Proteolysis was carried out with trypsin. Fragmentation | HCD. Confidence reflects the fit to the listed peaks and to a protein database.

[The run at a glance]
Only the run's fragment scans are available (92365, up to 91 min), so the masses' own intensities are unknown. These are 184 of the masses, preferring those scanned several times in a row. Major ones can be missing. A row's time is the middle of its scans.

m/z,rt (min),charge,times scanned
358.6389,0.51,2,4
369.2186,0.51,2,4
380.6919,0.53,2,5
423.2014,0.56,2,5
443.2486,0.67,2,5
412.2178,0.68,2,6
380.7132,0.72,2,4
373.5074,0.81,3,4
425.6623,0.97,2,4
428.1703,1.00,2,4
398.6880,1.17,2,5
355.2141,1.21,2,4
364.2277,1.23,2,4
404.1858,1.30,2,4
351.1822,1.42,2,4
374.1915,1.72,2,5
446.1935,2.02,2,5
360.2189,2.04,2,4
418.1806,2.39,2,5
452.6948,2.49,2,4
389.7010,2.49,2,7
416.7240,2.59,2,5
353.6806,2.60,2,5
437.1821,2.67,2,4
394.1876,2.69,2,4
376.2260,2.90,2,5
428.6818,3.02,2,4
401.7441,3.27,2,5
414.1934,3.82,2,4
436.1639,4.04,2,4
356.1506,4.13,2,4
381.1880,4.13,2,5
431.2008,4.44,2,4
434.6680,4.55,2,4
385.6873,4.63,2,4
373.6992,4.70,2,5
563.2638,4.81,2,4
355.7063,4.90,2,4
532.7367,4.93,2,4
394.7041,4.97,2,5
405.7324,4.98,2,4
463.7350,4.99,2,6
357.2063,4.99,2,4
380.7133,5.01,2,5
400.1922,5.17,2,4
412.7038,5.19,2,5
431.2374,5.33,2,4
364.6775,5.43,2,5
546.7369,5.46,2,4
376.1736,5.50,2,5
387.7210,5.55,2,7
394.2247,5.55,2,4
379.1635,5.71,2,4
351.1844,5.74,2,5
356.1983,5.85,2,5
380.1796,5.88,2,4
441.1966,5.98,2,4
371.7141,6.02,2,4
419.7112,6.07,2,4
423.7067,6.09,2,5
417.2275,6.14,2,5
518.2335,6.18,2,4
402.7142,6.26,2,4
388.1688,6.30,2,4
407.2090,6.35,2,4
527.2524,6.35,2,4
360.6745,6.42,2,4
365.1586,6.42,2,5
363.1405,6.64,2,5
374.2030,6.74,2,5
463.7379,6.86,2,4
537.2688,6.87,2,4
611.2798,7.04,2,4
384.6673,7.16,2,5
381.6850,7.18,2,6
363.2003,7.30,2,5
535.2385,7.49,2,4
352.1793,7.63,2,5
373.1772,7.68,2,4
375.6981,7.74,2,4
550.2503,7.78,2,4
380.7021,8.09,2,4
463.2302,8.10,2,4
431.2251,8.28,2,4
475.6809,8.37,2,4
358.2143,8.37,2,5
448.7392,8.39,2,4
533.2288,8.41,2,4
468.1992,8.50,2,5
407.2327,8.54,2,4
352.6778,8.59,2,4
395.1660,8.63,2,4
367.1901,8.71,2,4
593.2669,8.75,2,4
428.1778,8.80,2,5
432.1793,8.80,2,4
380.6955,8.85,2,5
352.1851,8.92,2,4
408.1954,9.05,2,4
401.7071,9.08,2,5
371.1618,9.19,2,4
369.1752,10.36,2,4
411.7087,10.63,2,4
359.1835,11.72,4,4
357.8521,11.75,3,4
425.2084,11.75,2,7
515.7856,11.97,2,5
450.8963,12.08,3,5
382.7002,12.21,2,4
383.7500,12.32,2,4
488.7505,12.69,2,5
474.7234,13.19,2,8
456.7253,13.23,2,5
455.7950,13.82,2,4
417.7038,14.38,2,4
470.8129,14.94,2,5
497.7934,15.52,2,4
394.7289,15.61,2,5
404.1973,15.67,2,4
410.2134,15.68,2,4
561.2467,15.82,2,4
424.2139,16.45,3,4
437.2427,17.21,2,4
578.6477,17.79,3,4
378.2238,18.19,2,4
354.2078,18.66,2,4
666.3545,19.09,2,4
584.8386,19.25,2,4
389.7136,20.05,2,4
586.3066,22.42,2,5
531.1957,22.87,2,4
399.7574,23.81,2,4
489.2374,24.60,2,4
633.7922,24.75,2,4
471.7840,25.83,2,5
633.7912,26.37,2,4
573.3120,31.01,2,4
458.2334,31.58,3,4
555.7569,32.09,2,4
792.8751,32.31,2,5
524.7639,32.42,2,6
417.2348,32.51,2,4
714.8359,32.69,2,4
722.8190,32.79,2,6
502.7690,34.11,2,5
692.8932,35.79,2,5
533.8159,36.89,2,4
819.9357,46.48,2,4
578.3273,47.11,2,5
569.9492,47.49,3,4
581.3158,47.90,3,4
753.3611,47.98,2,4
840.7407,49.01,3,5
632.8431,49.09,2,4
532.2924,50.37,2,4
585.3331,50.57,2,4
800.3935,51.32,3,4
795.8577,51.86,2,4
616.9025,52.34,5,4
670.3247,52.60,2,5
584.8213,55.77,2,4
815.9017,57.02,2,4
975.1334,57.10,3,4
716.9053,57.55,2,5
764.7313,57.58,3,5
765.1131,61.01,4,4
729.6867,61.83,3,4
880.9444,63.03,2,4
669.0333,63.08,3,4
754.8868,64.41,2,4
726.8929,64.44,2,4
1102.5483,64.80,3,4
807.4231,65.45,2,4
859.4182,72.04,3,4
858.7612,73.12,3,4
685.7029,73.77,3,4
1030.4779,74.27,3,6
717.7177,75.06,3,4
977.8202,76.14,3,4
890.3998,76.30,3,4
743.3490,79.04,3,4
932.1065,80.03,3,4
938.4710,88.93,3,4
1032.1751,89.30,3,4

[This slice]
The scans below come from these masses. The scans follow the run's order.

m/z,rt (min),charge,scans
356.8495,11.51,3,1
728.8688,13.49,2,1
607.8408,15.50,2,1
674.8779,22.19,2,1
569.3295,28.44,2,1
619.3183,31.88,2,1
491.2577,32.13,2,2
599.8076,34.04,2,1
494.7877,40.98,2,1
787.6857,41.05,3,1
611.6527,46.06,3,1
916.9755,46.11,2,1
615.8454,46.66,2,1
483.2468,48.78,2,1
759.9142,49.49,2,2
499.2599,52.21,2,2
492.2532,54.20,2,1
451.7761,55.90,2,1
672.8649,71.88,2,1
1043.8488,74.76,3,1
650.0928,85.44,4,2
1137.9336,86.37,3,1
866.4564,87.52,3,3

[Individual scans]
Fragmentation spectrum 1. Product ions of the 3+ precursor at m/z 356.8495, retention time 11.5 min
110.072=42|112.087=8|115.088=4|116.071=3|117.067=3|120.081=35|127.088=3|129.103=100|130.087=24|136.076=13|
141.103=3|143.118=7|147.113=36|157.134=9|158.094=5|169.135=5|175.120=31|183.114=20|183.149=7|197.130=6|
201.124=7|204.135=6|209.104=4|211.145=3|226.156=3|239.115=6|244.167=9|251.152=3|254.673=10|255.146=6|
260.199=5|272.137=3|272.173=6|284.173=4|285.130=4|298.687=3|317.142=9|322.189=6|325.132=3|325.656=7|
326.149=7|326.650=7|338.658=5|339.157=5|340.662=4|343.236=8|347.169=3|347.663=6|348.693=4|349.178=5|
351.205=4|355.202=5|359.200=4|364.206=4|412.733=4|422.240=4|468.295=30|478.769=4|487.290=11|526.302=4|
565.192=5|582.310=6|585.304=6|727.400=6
Candidate: no confident match

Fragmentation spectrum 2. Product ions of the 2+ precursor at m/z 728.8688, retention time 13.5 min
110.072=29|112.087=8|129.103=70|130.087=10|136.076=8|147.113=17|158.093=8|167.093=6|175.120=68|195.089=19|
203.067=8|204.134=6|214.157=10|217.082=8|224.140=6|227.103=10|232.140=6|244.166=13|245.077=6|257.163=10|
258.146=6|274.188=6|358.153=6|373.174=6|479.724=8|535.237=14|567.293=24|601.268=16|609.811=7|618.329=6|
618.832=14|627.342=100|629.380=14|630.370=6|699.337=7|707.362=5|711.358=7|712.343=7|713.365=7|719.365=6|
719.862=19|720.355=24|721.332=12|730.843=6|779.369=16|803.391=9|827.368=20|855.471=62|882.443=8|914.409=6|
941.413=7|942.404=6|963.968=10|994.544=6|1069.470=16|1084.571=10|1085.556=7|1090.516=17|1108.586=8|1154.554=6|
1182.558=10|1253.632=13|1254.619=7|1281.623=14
Candidate: KDEPAIASGESQPK
Confidence in the match: very likely
Lower-ranked matches: none found
Marked peaks:
129.103 y1-H2O
130.087 y1-NH3
147.113 y1
227.103 b2-NH3
244.166 y2
373.174 b3
719.862 precursor-H2O²⁺
720.355 precursor-NH3²⁺
803.391 y8
1084.571 y11

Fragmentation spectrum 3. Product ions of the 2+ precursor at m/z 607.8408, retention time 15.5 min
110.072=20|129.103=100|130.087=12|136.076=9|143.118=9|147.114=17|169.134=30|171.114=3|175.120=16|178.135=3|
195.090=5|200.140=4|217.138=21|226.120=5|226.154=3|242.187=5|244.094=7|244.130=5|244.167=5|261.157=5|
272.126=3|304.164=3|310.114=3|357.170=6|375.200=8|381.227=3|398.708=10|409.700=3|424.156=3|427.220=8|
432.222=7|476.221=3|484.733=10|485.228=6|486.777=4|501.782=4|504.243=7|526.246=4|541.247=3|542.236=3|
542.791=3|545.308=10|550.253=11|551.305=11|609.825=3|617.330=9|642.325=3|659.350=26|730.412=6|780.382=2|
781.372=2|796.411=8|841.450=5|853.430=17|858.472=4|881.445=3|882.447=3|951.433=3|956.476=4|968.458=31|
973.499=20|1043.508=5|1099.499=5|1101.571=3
Candidate: IKDQLLENNK
Confidence in the match: near certain
Lower-ranked matches: none found
Marked peaks:
129.103 y1-H2O
130.087 y1-NH3
147.114 y1
242.187 b2
244.130 y2-NH3
261.157 y2
375.200 y3
504.243 y4
542.791 y9-NH3²⁺
551.305 y9²⁺
617.330 y5
730.412 y6
841.450 y7-NH3
858.472 y7
956.476 y8-NH3
973.499 y8
Probable second peptide in the scan: LMDGHNLQER (2+, m/z 606.79): y1 175.120, y2 304.164, y3 432.222, y4 545.308, y5 659.350, b7 781.372, y6 796.411, y7 853.430, y8 968.458, y9 1099.499

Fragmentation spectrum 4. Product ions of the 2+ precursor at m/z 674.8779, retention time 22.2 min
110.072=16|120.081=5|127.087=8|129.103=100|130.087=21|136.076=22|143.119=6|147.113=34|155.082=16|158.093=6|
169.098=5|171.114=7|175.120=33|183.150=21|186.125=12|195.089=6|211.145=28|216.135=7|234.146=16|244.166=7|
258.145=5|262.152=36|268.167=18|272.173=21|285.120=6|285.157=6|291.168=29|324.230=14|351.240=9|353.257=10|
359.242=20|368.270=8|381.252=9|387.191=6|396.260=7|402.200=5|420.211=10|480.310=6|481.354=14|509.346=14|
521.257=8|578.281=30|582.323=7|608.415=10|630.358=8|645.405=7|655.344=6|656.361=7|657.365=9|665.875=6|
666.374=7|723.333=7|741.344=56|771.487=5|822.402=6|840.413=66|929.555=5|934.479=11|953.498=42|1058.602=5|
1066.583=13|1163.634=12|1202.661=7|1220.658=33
Candidate: KGPLIVYGTEGSK
Confidence in the match: near certain
Lower-ranked matches: none found
Marked peaks:
127.087 GP-CO internal
129.103 y1-H2O
130.087 y1-NH3
136.076 Y immonium
147.113 y1
155.082 GP internal
169.098 b2-NH3
183.150 PL-CO internal
186.125 b2
211.145 PL internal
216.135 y2-H2O
234.146 y2
268.167 GPL internal
291.168 y3
324.230 PLI internal
368.270 a4
381.252 GPLI internal
396.260 b4
402.200 y4-H2O
420.211 y4
481.354 a5
509.346 b5
521.257 y5
578.281 y6
582.323 y11²⁺
608.415 b6
665.875 precursor-H2O²⁺
666.374 precursor-NH3²⁺
723.333 y7-H2O
741.344 y7
771.487 b7
822.402 y8-H2O
840.413 y8
929.555 b9
953.498 y9
1058.602 b10
1066.583 y10
1163.634 y11
1220.658 y12

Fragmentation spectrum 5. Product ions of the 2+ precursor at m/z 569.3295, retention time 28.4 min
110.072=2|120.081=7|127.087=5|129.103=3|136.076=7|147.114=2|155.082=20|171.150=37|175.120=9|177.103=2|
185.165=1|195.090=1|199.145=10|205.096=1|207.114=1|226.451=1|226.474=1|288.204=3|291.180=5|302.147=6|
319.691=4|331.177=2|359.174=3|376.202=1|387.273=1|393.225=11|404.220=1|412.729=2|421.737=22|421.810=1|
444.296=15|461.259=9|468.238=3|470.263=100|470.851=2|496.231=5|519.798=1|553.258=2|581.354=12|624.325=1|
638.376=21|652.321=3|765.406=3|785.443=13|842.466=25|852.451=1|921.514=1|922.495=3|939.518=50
Candidate: VVPGFGHGVLR
Confidence in the match: near certain
Lower-ranked matches: none found
Marked peaks:
110.072 H immonium
120.081 F immonium
127.087 PG-CO internal
155.082 PG internal
171.150 a2
175.120 y1
177.103 GF-CO internal
195.090 GH internal
199.145 b2
205.096 GF internal
288.204 y2
291.180 y5²⁺
319.691 y6²⁺
359.174 PGFG internal
376.202 b8²⁺
387.273 y3
393.225 y7²⁺
421.737 y8²⁺
444.296 y4
470.263 y9²⁺
496.231 PGFGH internal
519.798 y10²⁺
553.258 PGFGHG internal
581.354 y5
638.376 y6
785.443 y7
842.466 y8
922.495 y9-NH3
939.518 y9

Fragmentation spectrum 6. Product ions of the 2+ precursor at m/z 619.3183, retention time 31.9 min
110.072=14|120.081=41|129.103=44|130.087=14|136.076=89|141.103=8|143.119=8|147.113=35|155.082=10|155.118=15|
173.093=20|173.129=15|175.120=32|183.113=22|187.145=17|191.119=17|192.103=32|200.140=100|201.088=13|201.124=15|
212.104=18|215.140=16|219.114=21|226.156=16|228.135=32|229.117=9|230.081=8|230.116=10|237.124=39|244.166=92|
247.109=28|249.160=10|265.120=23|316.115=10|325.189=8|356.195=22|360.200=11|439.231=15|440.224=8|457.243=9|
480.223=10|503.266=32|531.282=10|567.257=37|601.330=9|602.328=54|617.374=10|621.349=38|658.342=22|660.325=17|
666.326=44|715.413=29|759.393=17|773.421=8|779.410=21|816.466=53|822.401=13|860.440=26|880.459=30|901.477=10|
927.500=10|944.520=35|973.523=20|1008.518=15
Candidate: YTLTVETADPK
Confidence in the match: near certain
Lower-ranked matches: none found
Marked peaks:
129.103 y1-H2O
130.087 y1-NH3
136.076 Y immonium
147.113 y1
226.156 y2-H2O
237.124 a2
244.166 y2
247.109 b2-H2O
265.120 b2
531.282 y5
660.325 y6
759.393 y7
860.440 y8
973.523 y9

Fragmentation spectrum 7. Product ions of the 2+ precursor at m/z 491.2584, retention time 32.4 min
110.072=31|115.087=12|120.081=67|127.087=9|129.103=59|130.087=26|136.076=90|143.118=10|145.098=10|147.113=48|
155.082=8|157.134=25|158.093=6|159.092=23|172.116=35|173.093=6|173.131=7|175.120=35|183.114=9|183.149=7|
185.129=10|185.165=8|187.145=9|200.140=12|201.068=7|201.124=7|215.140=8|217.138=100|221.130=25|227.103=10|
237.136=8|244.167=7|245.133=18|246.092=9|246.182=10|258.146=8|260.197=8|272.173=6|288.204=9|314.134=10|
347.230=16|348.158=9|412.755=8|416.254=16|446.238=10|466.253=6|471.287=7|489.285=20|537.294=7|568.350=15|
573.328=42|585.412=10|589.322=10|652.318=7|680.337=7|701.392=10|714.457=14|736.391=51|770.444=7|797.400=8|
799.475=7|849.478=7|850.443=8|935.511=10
Candidate: MIYPESLK selected as M+1
Confidence in the match: very likely
Lower-ranked matches: none found
Marked peaks:
129.103 y1-H2O
130.087 y1-NH3
136.076 Y immonium
147.113 y1
217.138 a2
245.133 b2
260.197 y2
314.134 PES internal
347.230 y3
573.328 y5
736.391 y6
849.478 y7

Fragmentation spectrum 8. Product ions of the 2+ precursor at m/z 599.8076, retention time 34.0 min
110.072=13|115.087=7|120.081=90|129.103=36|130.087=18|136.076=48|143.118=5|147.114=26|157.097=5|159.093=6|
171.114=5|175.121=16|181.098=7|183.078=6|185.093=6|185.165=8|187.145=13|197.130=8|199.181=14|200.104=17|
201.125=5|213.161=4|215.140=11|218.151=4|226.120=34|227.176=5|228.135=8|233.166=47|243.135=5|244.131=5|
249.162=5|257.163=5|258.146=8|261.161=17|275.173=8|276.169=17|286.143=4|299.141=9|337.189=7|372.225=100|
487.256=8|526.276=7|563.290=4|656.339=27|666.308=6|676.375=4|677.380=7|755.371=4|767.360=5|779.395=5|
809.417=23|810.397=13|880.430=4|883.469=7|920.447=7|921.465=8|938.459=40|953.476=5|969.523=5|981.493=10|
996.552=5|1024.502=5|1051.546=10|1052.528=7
Candidate: FLEYLDKDR
Confidence in the match: very likely
Lower-ranked matches: none found
Marked peaks:
120.081 F immonium
136.076 Y immonium
175.121 y1
233.166 a2
261.161 b2
526.276 y8²⁺
809.417 y6
920.447 y7-H2O
938.459 y7
1024.502 b8
1051.546 y8

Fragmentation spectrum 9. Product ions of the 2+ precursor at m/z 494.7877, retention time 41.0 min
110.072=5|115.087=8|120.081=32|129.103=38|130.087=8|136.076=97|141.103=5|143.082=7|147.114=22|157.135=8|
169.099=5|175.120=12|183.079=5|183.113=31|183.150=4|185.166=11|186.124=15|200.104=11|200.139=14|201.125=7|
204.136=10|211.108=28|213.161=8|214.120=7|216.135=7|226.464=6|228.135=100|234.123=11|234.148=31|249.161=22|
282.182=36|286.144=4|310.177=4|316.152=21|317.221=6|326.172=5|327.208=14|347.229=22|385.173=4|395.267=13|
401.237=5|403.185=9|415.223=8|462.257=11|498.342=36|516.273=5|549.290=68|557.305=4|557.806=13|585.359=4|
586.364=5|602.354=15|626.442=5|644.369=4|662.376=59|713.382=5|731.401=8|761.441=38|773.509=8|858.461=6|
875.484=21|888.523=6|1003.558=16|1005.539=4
Candidate: LNVLSDLSK
Confidence in the match: near certain
Lower-ranked matches: none found
Marked peaks:
129.103 y1-H2O
130.087 y1-NH3
147.114 y1
183.113 LS-H2O internal
185.166 VL-CO internal
186.124 NV-CO internal
200.139 a2
201.125 LS internal
211.108 b2-NH3
213.161 VL internal
214.120 NV internal
216.135 y2-H2O
228.135 b2
234.148 y2
310.177 b3-NH3
316.152 LSD internal
327.208 b3
347.229 y3
403.185 SDLS internal
415.223 VLSD internal
462.257 y4
549.290 y5
644.369 y6-H2O
662.376 y6
761.441 y7
858.461 y8-NH3
875.484 y8

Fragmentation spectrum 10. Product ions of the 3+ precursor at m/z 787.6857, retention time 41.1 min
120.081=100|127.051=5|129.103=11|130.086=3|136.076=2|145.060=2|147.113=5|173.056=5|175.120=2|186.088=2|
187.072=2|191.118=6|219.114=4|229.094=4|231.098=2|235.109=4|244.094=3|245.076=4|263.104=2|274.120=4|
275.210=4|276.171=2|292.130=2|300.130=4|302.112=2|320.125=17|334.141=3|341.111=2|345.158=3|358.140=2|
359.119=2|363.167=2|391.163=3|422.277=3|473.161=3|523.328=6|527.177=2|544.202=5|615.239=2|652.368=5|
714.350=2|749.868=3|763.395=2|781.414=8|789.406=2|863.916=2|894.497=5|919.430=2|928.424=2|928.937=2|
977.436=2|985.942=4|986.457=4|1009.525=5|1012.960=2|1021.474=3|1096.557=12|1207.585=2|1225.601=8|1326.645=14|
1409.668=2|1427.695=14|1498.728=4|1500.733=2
Candidate: GDFADENNATTESDIEETFKK
Confidence in the match: near certain
Lower-ranked matches: none found
Marked peaks:
120.081 F immonium
129.103 y1-H2O
130.086 y1-NH3
145.060 a2
147.113 y1
173.056 b2
186.088 NA internal
187.072 AD internal
191.118 FA-CO internal
219.114 FA internal
229.094 NN internal
231.098 TE internal
235.109 DF-CO internal
244.094 EN internal
245.076 DE internal
263.104 DF internal
275.210 y2
276.171 FK internal
292.130 a3
300.130 NNA internal
302.112 b3-H2O
320.125 b3
334.141 DFA internal
341.111 DEN-H2O internal
359.119 DEN internal
363.167 a4
391.163 b4
422.277 y3
473.161 DENN internal
523.328 y4
652.368 y5
714.350 y12²⁺
749.868 y13²⁺
763.395 y6-H2O
781.414 y6
863.916 y15²⁺
894.497 y7
919.430 y16-H2O²⁺
977.436 y17-NH3²⁺
985.942 y17²⁺
1009.525 y8
1012.960 y18-NH3²⁺
1021.474 y18²⁺
1096.557 y9
1207.585 y10-H2O
1225.601 y10
1326.645 y11
1427.695 y12
1498.728 y13

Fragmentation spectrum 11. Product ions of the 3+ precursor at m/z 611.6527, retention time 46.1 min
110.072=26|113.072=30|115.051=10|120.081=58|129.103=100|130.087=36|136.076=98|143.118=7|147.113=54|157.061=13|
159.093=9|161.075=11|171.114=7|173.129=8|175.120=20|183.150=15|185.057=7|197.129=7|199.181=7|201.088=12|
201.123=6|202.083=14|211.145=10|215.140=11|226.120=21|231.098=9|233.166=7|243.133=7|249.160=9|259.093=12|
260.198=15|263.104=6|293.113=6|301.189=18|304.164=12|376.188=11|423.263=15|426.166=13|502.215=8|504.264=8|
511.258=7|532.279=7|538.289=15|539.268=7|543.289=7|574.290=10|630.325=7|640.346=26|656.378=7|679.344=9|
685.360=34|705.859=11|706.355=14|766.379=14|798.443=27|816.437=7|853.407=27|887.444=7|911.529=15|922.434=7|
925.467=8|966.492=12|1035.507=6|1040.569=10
Candidate: SNKGDKYELLFDYIK
Confidence in the match: near certain
Lower-ranked matches: none found
Marked peaks:
120.081 F immonium
129.103 y1-H2O
130.087 y1-NH3
136.076 Y immonium
147.113 y1
185.057 b2-NH3
202.083 b2
215.140 EL-CO internal
243.133 EL internal
260.198 y2
263.104 FD internal
293.113 YE internal
376.188 LFD internal
423.263 y3
426.166 FDY internal
538.289 y4
630.325 b6
685.360 y5
705.859 b12²⁺
706.355 b12²⁺ M+1
798.443 y6
816.437 y13²⁺
911.529 y7
922.434 b8
1035.507 b9
1040.569 y8

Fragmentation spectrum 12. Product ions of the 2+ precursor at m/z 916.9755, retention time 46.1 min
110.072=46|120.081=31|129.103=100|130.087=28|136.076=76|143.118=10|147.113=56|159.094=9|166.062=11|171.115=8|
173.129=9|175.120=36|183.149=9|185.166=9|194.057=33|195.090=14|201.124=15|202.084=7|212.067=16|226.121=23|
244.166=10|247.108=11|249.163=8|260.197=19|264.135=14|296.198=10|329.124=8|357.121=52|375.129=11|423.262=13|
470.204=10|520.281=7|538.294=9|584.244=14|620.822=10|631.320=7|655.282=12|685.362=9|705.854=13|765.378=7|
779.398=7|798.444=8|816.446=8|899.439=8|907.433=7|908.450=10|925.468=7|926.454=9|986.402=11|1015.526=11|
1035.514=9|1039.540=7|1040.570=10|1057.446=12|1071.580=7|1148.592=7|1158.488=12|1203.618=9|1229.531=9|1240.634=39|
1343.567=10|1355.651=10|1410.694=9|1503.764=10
The same neutral mass as scan 11, at another charge and at about the same time. Shared peaks include scan 11's y1, y2, y3, y4, y5, y6, y8 and y13²⁺.
Candidate: SNKGDKYELLFDYIK
Confidence in the match: near certain
Lower-ranked matches: none found
Marked peaks:
120.081 F immonium
129.103 y1-H2O
130.087 y1-NH3
136.076 Y immonium
147.113 y1
202.084 b2
260.197 y2
423.262 y3
520.281 y4-H2O
538.294 y4
685.362 y5
705.854 b12²⁺
798.444 y6
816.446 y13²⁺
908.450 precursor-NH3²⁺
1035.514 b9
1040.570 y8
1148.592 b10
1203.618 y9
1410.694 b12
1503.764 y12

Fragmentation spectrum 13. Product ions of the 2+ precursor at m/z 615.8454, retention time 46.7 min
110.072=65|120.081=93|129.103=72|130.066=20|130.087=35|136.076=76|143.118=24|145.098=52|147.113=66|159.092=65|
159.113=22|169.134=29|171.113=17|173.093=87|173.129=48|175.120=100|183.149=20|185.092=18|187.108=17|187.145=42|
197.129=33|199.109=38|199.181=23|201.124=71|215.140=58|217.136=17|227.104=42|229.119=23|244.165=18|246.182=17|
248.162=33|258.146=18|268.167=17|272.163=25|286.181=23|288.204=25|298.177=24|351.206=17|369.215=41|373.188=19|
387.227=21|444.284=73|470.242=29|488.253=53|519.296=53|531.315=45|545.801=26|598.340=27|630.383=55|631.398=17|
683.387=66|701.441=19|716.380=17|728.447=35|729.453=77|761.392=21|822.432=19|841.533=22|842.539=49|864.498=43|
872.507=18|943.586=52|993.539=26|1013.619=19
Candidate: SLAYLPSPNLR
Confidence in the match: near certain
Lower-ranked matches: none found
Marked peaks:
136.076 Y immonium
173.129 a2
175.120 y1
201.124 b2
244.165 a3
272.163 b3
288.204 y2
683.387 y6

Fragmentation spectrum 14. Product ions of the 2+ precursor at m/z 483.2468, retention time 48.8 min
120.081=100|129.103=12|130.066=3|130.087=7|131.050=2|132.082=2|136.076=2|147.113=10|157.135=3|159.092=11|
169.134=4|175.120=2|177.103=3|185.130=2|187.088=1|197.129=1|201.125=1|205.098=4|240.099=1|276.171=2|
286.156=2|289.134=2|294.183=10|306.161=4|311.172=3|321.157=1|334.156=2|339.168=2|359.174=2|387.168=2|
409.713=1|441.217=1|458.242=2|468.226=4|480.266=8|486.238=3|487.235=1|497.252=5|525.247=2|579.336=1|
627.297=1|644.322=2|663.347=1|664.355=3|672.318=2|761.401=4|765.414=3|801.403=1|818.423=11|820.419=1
Candidate: FGE[-18.0106]AVWFK
Confidence in the match: very likely
Lower-ranked matches: none found
Marked peaks:
120.081 F immonium
129.103 y1-H2O
130.087 y1-NH3
147.113 y1
159.092 W immonium
177.103 a2
187.088 b2-H2O
205.098 b2
240.099 GE[-18.0106]A internal
276.171 y2-H2O
286.156 VW internal
294.183 y2
306.161 WF-CO internal
334.156 WF internal
339.168 GE[-18.0106]AV internal
359.174 a4
387.168 b4
409.713 y7²⁺
458.242 a5
468.226 b5-H2O
480.266 y3
486.238 b5
579.336 y4
644.322 a6
672.318 b6
761.401 y6
801.403 y7-NH3
818.423 y7

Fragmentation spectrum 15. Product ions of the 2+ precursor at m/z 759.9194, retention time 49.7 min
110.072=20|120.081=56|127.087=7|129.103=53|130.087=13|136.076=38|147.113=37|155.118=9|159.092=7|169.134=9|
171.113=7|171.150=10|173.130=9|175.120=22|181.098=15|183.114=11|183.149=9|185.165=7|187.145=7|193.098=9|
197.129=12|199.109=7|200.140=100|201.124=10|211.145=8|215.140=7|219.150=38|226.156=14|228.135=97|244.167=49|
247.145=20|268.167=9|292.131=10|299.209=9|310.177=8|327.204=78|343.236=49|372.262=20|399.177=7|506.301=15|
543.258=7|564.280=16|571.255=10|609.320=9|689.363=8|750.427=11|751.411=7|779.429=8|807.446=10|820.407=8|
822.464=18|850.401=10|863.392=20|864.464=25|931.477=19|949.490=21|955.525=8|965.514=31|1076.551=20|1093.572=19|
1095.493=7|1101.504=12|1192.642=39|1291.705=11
Candidate: NLVVQTGGPFYPVK
Confidence in the match: near certain
Lower-ranked matches: none found
Marked peaks:
120.081 F immonium
129.103 y1-H2O
130.087 y1-NH3
136.076 Y immonium
147.113 y1
169.134 PV-CO internal
197.129 PV internal
200.140 a2
228.135 b2
299.209 a3
310.177 b3-NH3
327.204 b3
343.236 y3
506.301 y4
750.427 y6
751.411 precursor-NH3²⁺
807.446 y7
864.464 y8
965.514 y9
1076.551 y10-NH3
1093.572 y10
1192.642 y11
1291.705 y12

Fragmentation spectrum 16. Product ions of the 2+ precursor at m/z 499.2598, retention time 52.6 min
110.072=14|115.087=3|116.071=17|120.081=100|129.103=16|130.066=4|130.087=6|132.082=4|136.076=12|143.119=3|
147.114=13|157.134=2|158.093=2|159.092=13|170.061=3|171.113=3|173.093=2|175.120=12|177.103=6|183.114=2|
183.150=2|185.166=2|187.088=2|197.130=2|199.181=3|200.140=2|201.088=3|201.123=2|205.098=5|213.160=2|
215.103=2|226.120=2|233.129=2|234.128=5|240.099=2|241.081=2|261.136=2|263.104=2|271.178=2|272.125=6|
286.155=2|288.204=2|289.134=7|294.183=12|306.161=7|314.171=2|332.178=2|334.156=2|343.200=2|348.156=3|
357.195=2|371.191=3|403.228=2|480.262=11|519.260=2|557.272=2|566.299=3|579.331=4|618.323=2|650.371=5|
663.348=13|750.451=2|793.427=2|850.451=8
Against scan 14, the neutral mass is about 32.03 Da heavier. Recurring here: scan 14's b2, y1, y2, y3 and y4. Shifted by that mass: scan 14's y6 to 793.427, y7 to 850.451.
Candidate: FGE[+14.0157]AVWFK
Confidence in the match: very likely
Lower-ranked matches: none found
Marked peaks:
120.081 F immonium
129.103 y1-H2O
130.087 y1-NH3
143.119 AV-CO internal
147.114 y1
159.092 W immonium
171.113 AV internal
173.093 GE[+14.0157]-CO internal
177.103 a2
187.088 b2-H2O
201.088 GE[+14.0157] internal
205.098 b2
215.103 E[+14.0157]A internal
272.125 GE[+14.0157]A internal
286.155 VW internal
294.183 y2
306.161 WF-CO internal
314.171 E[+14.0157]AV internal
334.156 WF internal
348.156 b3
357.195 AVW internal
480.262 y3
579.331 y4
650.371 y5
793.427 y6
850.451 y7

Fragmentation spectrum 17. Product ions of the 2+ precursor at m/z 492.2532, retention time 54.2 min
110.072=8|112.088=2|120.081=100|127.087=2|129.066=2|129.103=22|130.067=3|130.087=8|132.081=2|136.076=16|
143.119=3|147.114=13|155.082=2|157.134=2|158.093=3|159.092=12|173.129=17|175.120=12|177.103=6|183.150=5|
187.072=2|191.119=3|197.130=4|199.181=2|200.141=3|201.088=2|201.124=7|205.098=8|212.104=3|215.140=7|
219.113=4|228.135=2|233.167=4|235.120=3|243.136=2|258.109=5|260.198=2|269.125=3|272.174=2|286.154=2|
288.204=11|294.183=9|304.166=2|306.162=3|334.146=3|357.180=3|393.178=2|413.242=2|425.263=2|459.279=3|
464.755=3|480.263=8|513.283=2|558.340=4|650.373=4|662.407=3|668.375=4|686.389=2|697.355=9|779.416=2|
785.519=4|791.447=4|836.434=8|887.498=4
Compared with scan 16, the neutral mass is about 14.01 Da lighter. Shared peaks include that scan's b2, y1, y2, y3 and y5. Shifted by that mass: scan 16's y6 to 779.416, y7 to 836.434.
Candidate: FGEAVWFK
Confidence in the match: near certain
Lower-ranked matches: none found
Marked peaks:
120.081 F immonium
129.103 y1-H2O
130.087 y1-NH3
147.114 y1
159.092 W immonium
177.103 a2
187.072 GE internal
201.088 EA internal
205.098 b2
258.109 GEA internal
286.154 VW internal
294.183 y2
357.180 GEAV internal
480.263 y3
650.373 y5
779.416 y6
836.434 y7

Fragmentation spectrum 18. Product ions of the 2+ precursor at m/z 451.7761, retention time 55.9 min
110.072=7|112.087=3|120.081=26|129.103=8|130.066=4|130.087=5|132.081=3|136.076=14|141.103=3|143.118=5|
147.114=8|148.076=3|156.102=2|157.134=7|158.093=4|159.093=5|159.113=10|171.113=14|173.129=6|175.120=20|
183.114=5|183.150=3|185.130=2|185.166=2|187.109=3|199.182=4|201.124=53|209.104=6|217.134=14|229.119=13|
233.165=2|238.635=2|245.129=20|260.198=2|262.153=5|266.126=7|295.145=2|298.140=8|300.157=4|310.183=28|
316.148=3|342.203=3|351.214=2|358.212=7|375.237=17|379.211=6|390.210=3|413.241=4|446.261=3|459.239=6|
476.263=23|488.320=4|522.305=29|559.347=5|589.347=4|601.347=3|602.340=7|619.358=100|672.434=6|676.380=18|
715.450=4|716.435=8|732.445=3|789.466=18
Candidate: IGIPFISR
Confidence in the match: near certain
Lower-ranked matches: none found
Marked peaks:
112.087 R-NH3 immonium
120.081 F immonium
143.118 a2
158.093 y1-NH3
171.113 b2
173.129 IS-CO internal
175.120 y1
183.114 IS-H2O internal
201.124 IS internal
217.134 PF-CO internal
245.129 PF internal
262.153 y2
310.183 y5²⁺
358.212 y3-NH3
375.237 y3
522.305 y4
601.347 y5-H2O
619.358 y5
732.445 y6
789.466 y7

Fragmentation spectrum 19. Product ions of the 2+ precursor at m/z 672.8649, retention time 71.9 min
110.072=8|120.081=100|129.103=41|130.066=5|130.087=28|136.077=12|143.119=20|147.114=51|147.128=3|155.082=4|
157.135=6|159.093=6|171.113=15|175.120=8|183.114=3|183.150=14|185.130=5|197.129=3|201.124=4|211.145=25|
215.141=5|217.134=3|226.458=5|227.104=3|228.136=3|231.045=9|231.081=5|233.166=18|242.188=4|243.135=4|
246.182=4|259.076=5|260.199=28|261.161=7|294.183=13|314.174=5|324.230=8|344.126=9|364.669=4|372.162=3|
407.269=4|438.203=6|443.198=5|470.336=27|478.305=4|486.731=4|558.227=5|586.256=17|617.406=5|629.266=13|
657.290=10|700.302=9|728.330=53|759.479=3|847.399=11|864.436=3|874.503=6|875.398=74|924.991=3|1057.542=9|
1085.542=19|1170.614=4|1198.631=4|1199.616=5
Candidate: M[+15.9949]E[-18.0106]LVDAAFPLLK
Confidence in the match: very likely
Lower-ranked matches: none found
Marked peaks:
120.081 F immonium
129.103 y1-H2O
130.087 y1-NH3
147.114 y1
183.150 PL-CO internal
211.145 PL internal
231.081 a2
242.188 y2-H2O
259.076 b2
260.199 y2
324.230 PLL internal
372.162 b3
470.336 y4
586.256 b5
617.406 y5
657.290 b6
728.330 b7
759.479 y7
874.503 y8
875.398 b8
1057.542 a10
1085.542 b10
1198.631 b11

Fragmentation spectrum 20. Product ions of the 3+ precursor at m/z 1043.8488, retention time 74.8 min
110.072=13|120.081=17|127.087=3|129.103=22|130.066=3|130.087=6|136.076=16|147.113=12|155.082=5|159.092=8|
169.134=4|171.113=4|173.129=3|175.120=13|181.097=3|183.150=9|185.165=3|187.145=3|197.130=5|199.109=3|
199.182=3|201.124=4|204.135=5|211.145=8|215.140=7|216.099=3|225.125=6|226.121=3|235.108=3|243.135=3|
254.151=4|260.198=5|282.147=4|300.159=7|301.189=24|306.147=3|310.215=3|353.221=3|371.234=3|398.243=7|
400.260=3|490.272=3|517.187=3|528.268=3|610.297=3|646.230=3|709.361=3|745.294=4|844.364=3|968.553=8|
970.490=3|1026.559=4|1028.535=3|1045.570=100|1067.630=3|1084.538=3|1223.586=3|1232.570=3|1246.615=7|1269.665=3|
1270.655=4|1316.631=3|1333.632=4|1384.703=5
Candidate: DSQGEEVVKPYTPTTLDSDVGYFELVIK
Confidence in the match: very likely
Lower-ranked matches: none found
Marked peaks:
120.081 F immonium
129.103 y1-H2O
130.087 y1-NH3
136.076 Y immonium
147.113 y1
260.198 y2
517.187 b5
528.268 PTTLD internal
646.230 b6
745.294 b7
844.364 b8
968.553 y8
1067.630 y9
1232.570 b11
1269.665 y11
1333.632 b12
1384.703 y12

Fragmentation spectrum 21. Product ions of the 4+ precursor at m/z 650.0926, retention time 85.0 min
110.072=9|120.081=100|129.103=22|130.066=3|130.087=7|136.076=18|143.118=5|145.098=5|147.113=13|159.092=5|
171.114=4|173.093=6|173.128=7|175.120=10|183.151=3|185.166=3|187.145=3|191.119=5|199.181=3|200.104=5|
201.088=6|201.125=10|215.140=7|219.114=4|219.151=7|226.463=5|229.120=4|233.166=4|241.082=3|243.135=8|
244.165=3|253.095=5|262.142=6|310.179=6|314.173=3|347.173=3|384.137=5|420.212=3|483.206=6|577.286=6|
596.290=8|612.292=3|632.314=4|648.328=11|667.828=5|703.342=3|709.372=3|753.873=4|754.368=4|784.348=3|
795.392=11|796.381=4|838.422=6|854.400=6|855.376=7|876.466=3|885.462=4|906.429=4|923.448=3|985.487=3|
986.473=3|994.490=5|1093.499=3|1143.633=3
Candidate: LKLELAQFAELEAFAQFASDLDK
Confidence in the match: very likely
Lower-ranked matches: none found
Marked peaks:
120.081 F immonium
129.103 y1-H2O
130.087 y1-NH3
147.113 y1
262.142 y2
314.173 ELA internal
347.173 AQF internal
577.286 y5
648.328 y6
795.392 y7
906.429 y8-NH3
923.448 y8
994.490 y9
1143.633 b10

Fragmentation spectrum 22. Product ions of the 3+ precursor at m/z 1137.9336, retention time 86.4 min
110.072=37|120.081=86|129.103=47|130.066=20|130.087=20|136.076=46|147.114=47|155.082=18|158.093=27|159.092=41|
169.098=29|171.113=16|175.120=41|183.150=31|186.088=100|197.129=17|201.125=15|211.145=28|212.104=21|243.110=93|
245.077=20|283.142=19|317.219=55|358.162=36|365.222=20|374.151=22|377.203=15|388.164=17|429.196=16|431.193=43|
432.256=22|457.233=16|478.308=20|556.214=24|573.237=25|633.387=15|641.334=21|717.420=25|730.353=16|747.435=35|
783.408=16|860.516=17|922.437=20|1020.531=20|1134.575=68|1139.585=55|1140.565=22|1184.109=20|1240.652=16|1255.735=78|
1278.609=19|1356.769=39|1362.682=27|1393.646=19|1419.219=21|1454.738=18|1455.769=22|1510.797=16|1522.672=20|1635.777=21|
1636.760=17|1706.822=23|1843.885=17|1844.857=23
Candidate: GGLGEQVAASGISVWNPAFDVTPANLISGIITEK
Confidence in the match: toss-up
Lower-ranked matches: none found
Marked peaks:
120.081 F immonium
129.103 y1-H2O
130.066 y2-NH3²⁺
130.087 y1-NH3
147.114 y1
159.092 W immonium
283.142 NPA internal
377.203 y3
431.193 PAFD internal
641.334 b7
747.435 y7
783.408 b9
860.516 y8
1255.735 y12
1356.769 y13

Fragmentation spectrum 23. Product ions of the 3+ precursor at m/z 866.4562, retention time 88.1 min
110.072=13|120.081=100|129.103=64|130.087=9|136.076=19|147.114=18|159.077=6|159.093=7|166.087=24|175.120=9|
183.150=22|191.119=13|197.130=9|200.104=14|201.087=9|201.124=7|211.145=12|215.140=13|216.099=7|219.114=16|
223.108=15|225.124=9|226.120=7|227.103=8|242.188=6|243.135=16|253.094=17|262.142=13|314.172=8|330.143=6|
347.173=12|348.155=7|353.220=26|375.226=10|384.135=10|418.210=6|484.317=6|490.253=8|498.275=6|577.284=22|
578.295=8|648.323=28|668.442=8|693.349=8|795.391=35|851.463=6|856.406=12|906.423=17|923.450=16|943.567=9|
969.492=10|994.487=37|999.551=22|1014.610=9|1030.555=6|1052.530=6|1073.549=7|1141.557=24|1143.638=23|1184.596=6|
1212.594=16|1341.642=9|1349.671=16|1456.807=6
Same neutral mass as scan 21, at another charge, but 3 min later. Shared peaks include scan 21's b10, y1, y2, y5, y6, y7, y8 and y9.
Candidate: LKLELAQFAELEAFAQFASDLDK
Confidence in the match: near certain
Lower-ranked matches: none found
Marked peaks:
120.081 F immonium
129.103 y1-H2O
130.087 y1-NH3
147.114 y1
159.077 AS internal
191.119 FA-CO internal
200.104 AQ internal
201.087 AE internal
215.140 LE-CO internal
219.114 FA internal
225.124 LE-H2O internal
242.188 b2
243.135 LE internal
262.142 y2
314.172 ELA internal
347.173 AQF internal
348.155 FAE internal
375.226 y3
418.210 AQFA internal
484.317 b4
490.253 y4
577.284 y5
648.323 y6
668.442 b6
795.391 y7
906.423 y8-NH3
923.450 y8
943.567 b8
994.487 y9
1014.610 b9
1141.557 y10
1143.638 b10
1212.594 y11
1341.642 y12
1456.807 b13

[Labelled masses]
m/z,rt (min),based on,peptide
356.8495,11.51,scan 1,unlabelled
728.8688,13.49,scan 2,KDEPAIASGESQPK
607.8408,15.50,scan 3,IKDQLLENNK
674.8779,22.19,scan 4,KGPLIVYGTEGSK
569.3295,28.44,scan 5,VVPGFGHGVLR
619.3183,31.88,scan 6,YTLTVETADPK
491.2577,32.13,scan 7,MIYPESLK selected as M+1
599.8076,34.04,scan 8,FLEYLDKDR
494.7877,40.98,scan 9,LNVLSDLSK
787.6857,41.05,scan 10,GDFADENNATTESDIEETFKK
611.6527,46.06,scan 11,SNKGDKYELLFDYIK
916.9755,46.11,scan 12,SNKGDKYELLFDYIK
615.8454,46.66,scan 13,SLAYLPSPNLR
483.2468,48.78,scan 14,FGE[-18.0106]AVWFK
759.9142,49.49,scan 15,NLVVQTGGPFYPVK
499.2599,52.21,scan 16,FGE[+14.0157]AVWFK
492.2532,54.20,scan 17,FGEAVWFK
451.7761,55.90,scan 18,IGIPFISR
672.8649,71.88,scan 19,M[+15.9949]E[-18.0106]LVDAAFPLLK
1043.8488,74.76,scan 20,DSQGEEVVKPYTPTTLDSDVGYFELVIK
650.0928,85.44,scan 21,LKLELAQFAELEAFAQFASDLDK
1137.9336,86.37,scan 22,GGLGEQVAASGISVWNPAFDVTPANLISGIITEK (uncertain)
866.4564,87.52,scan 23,LKLELAQFAELEAFAQFASDLDK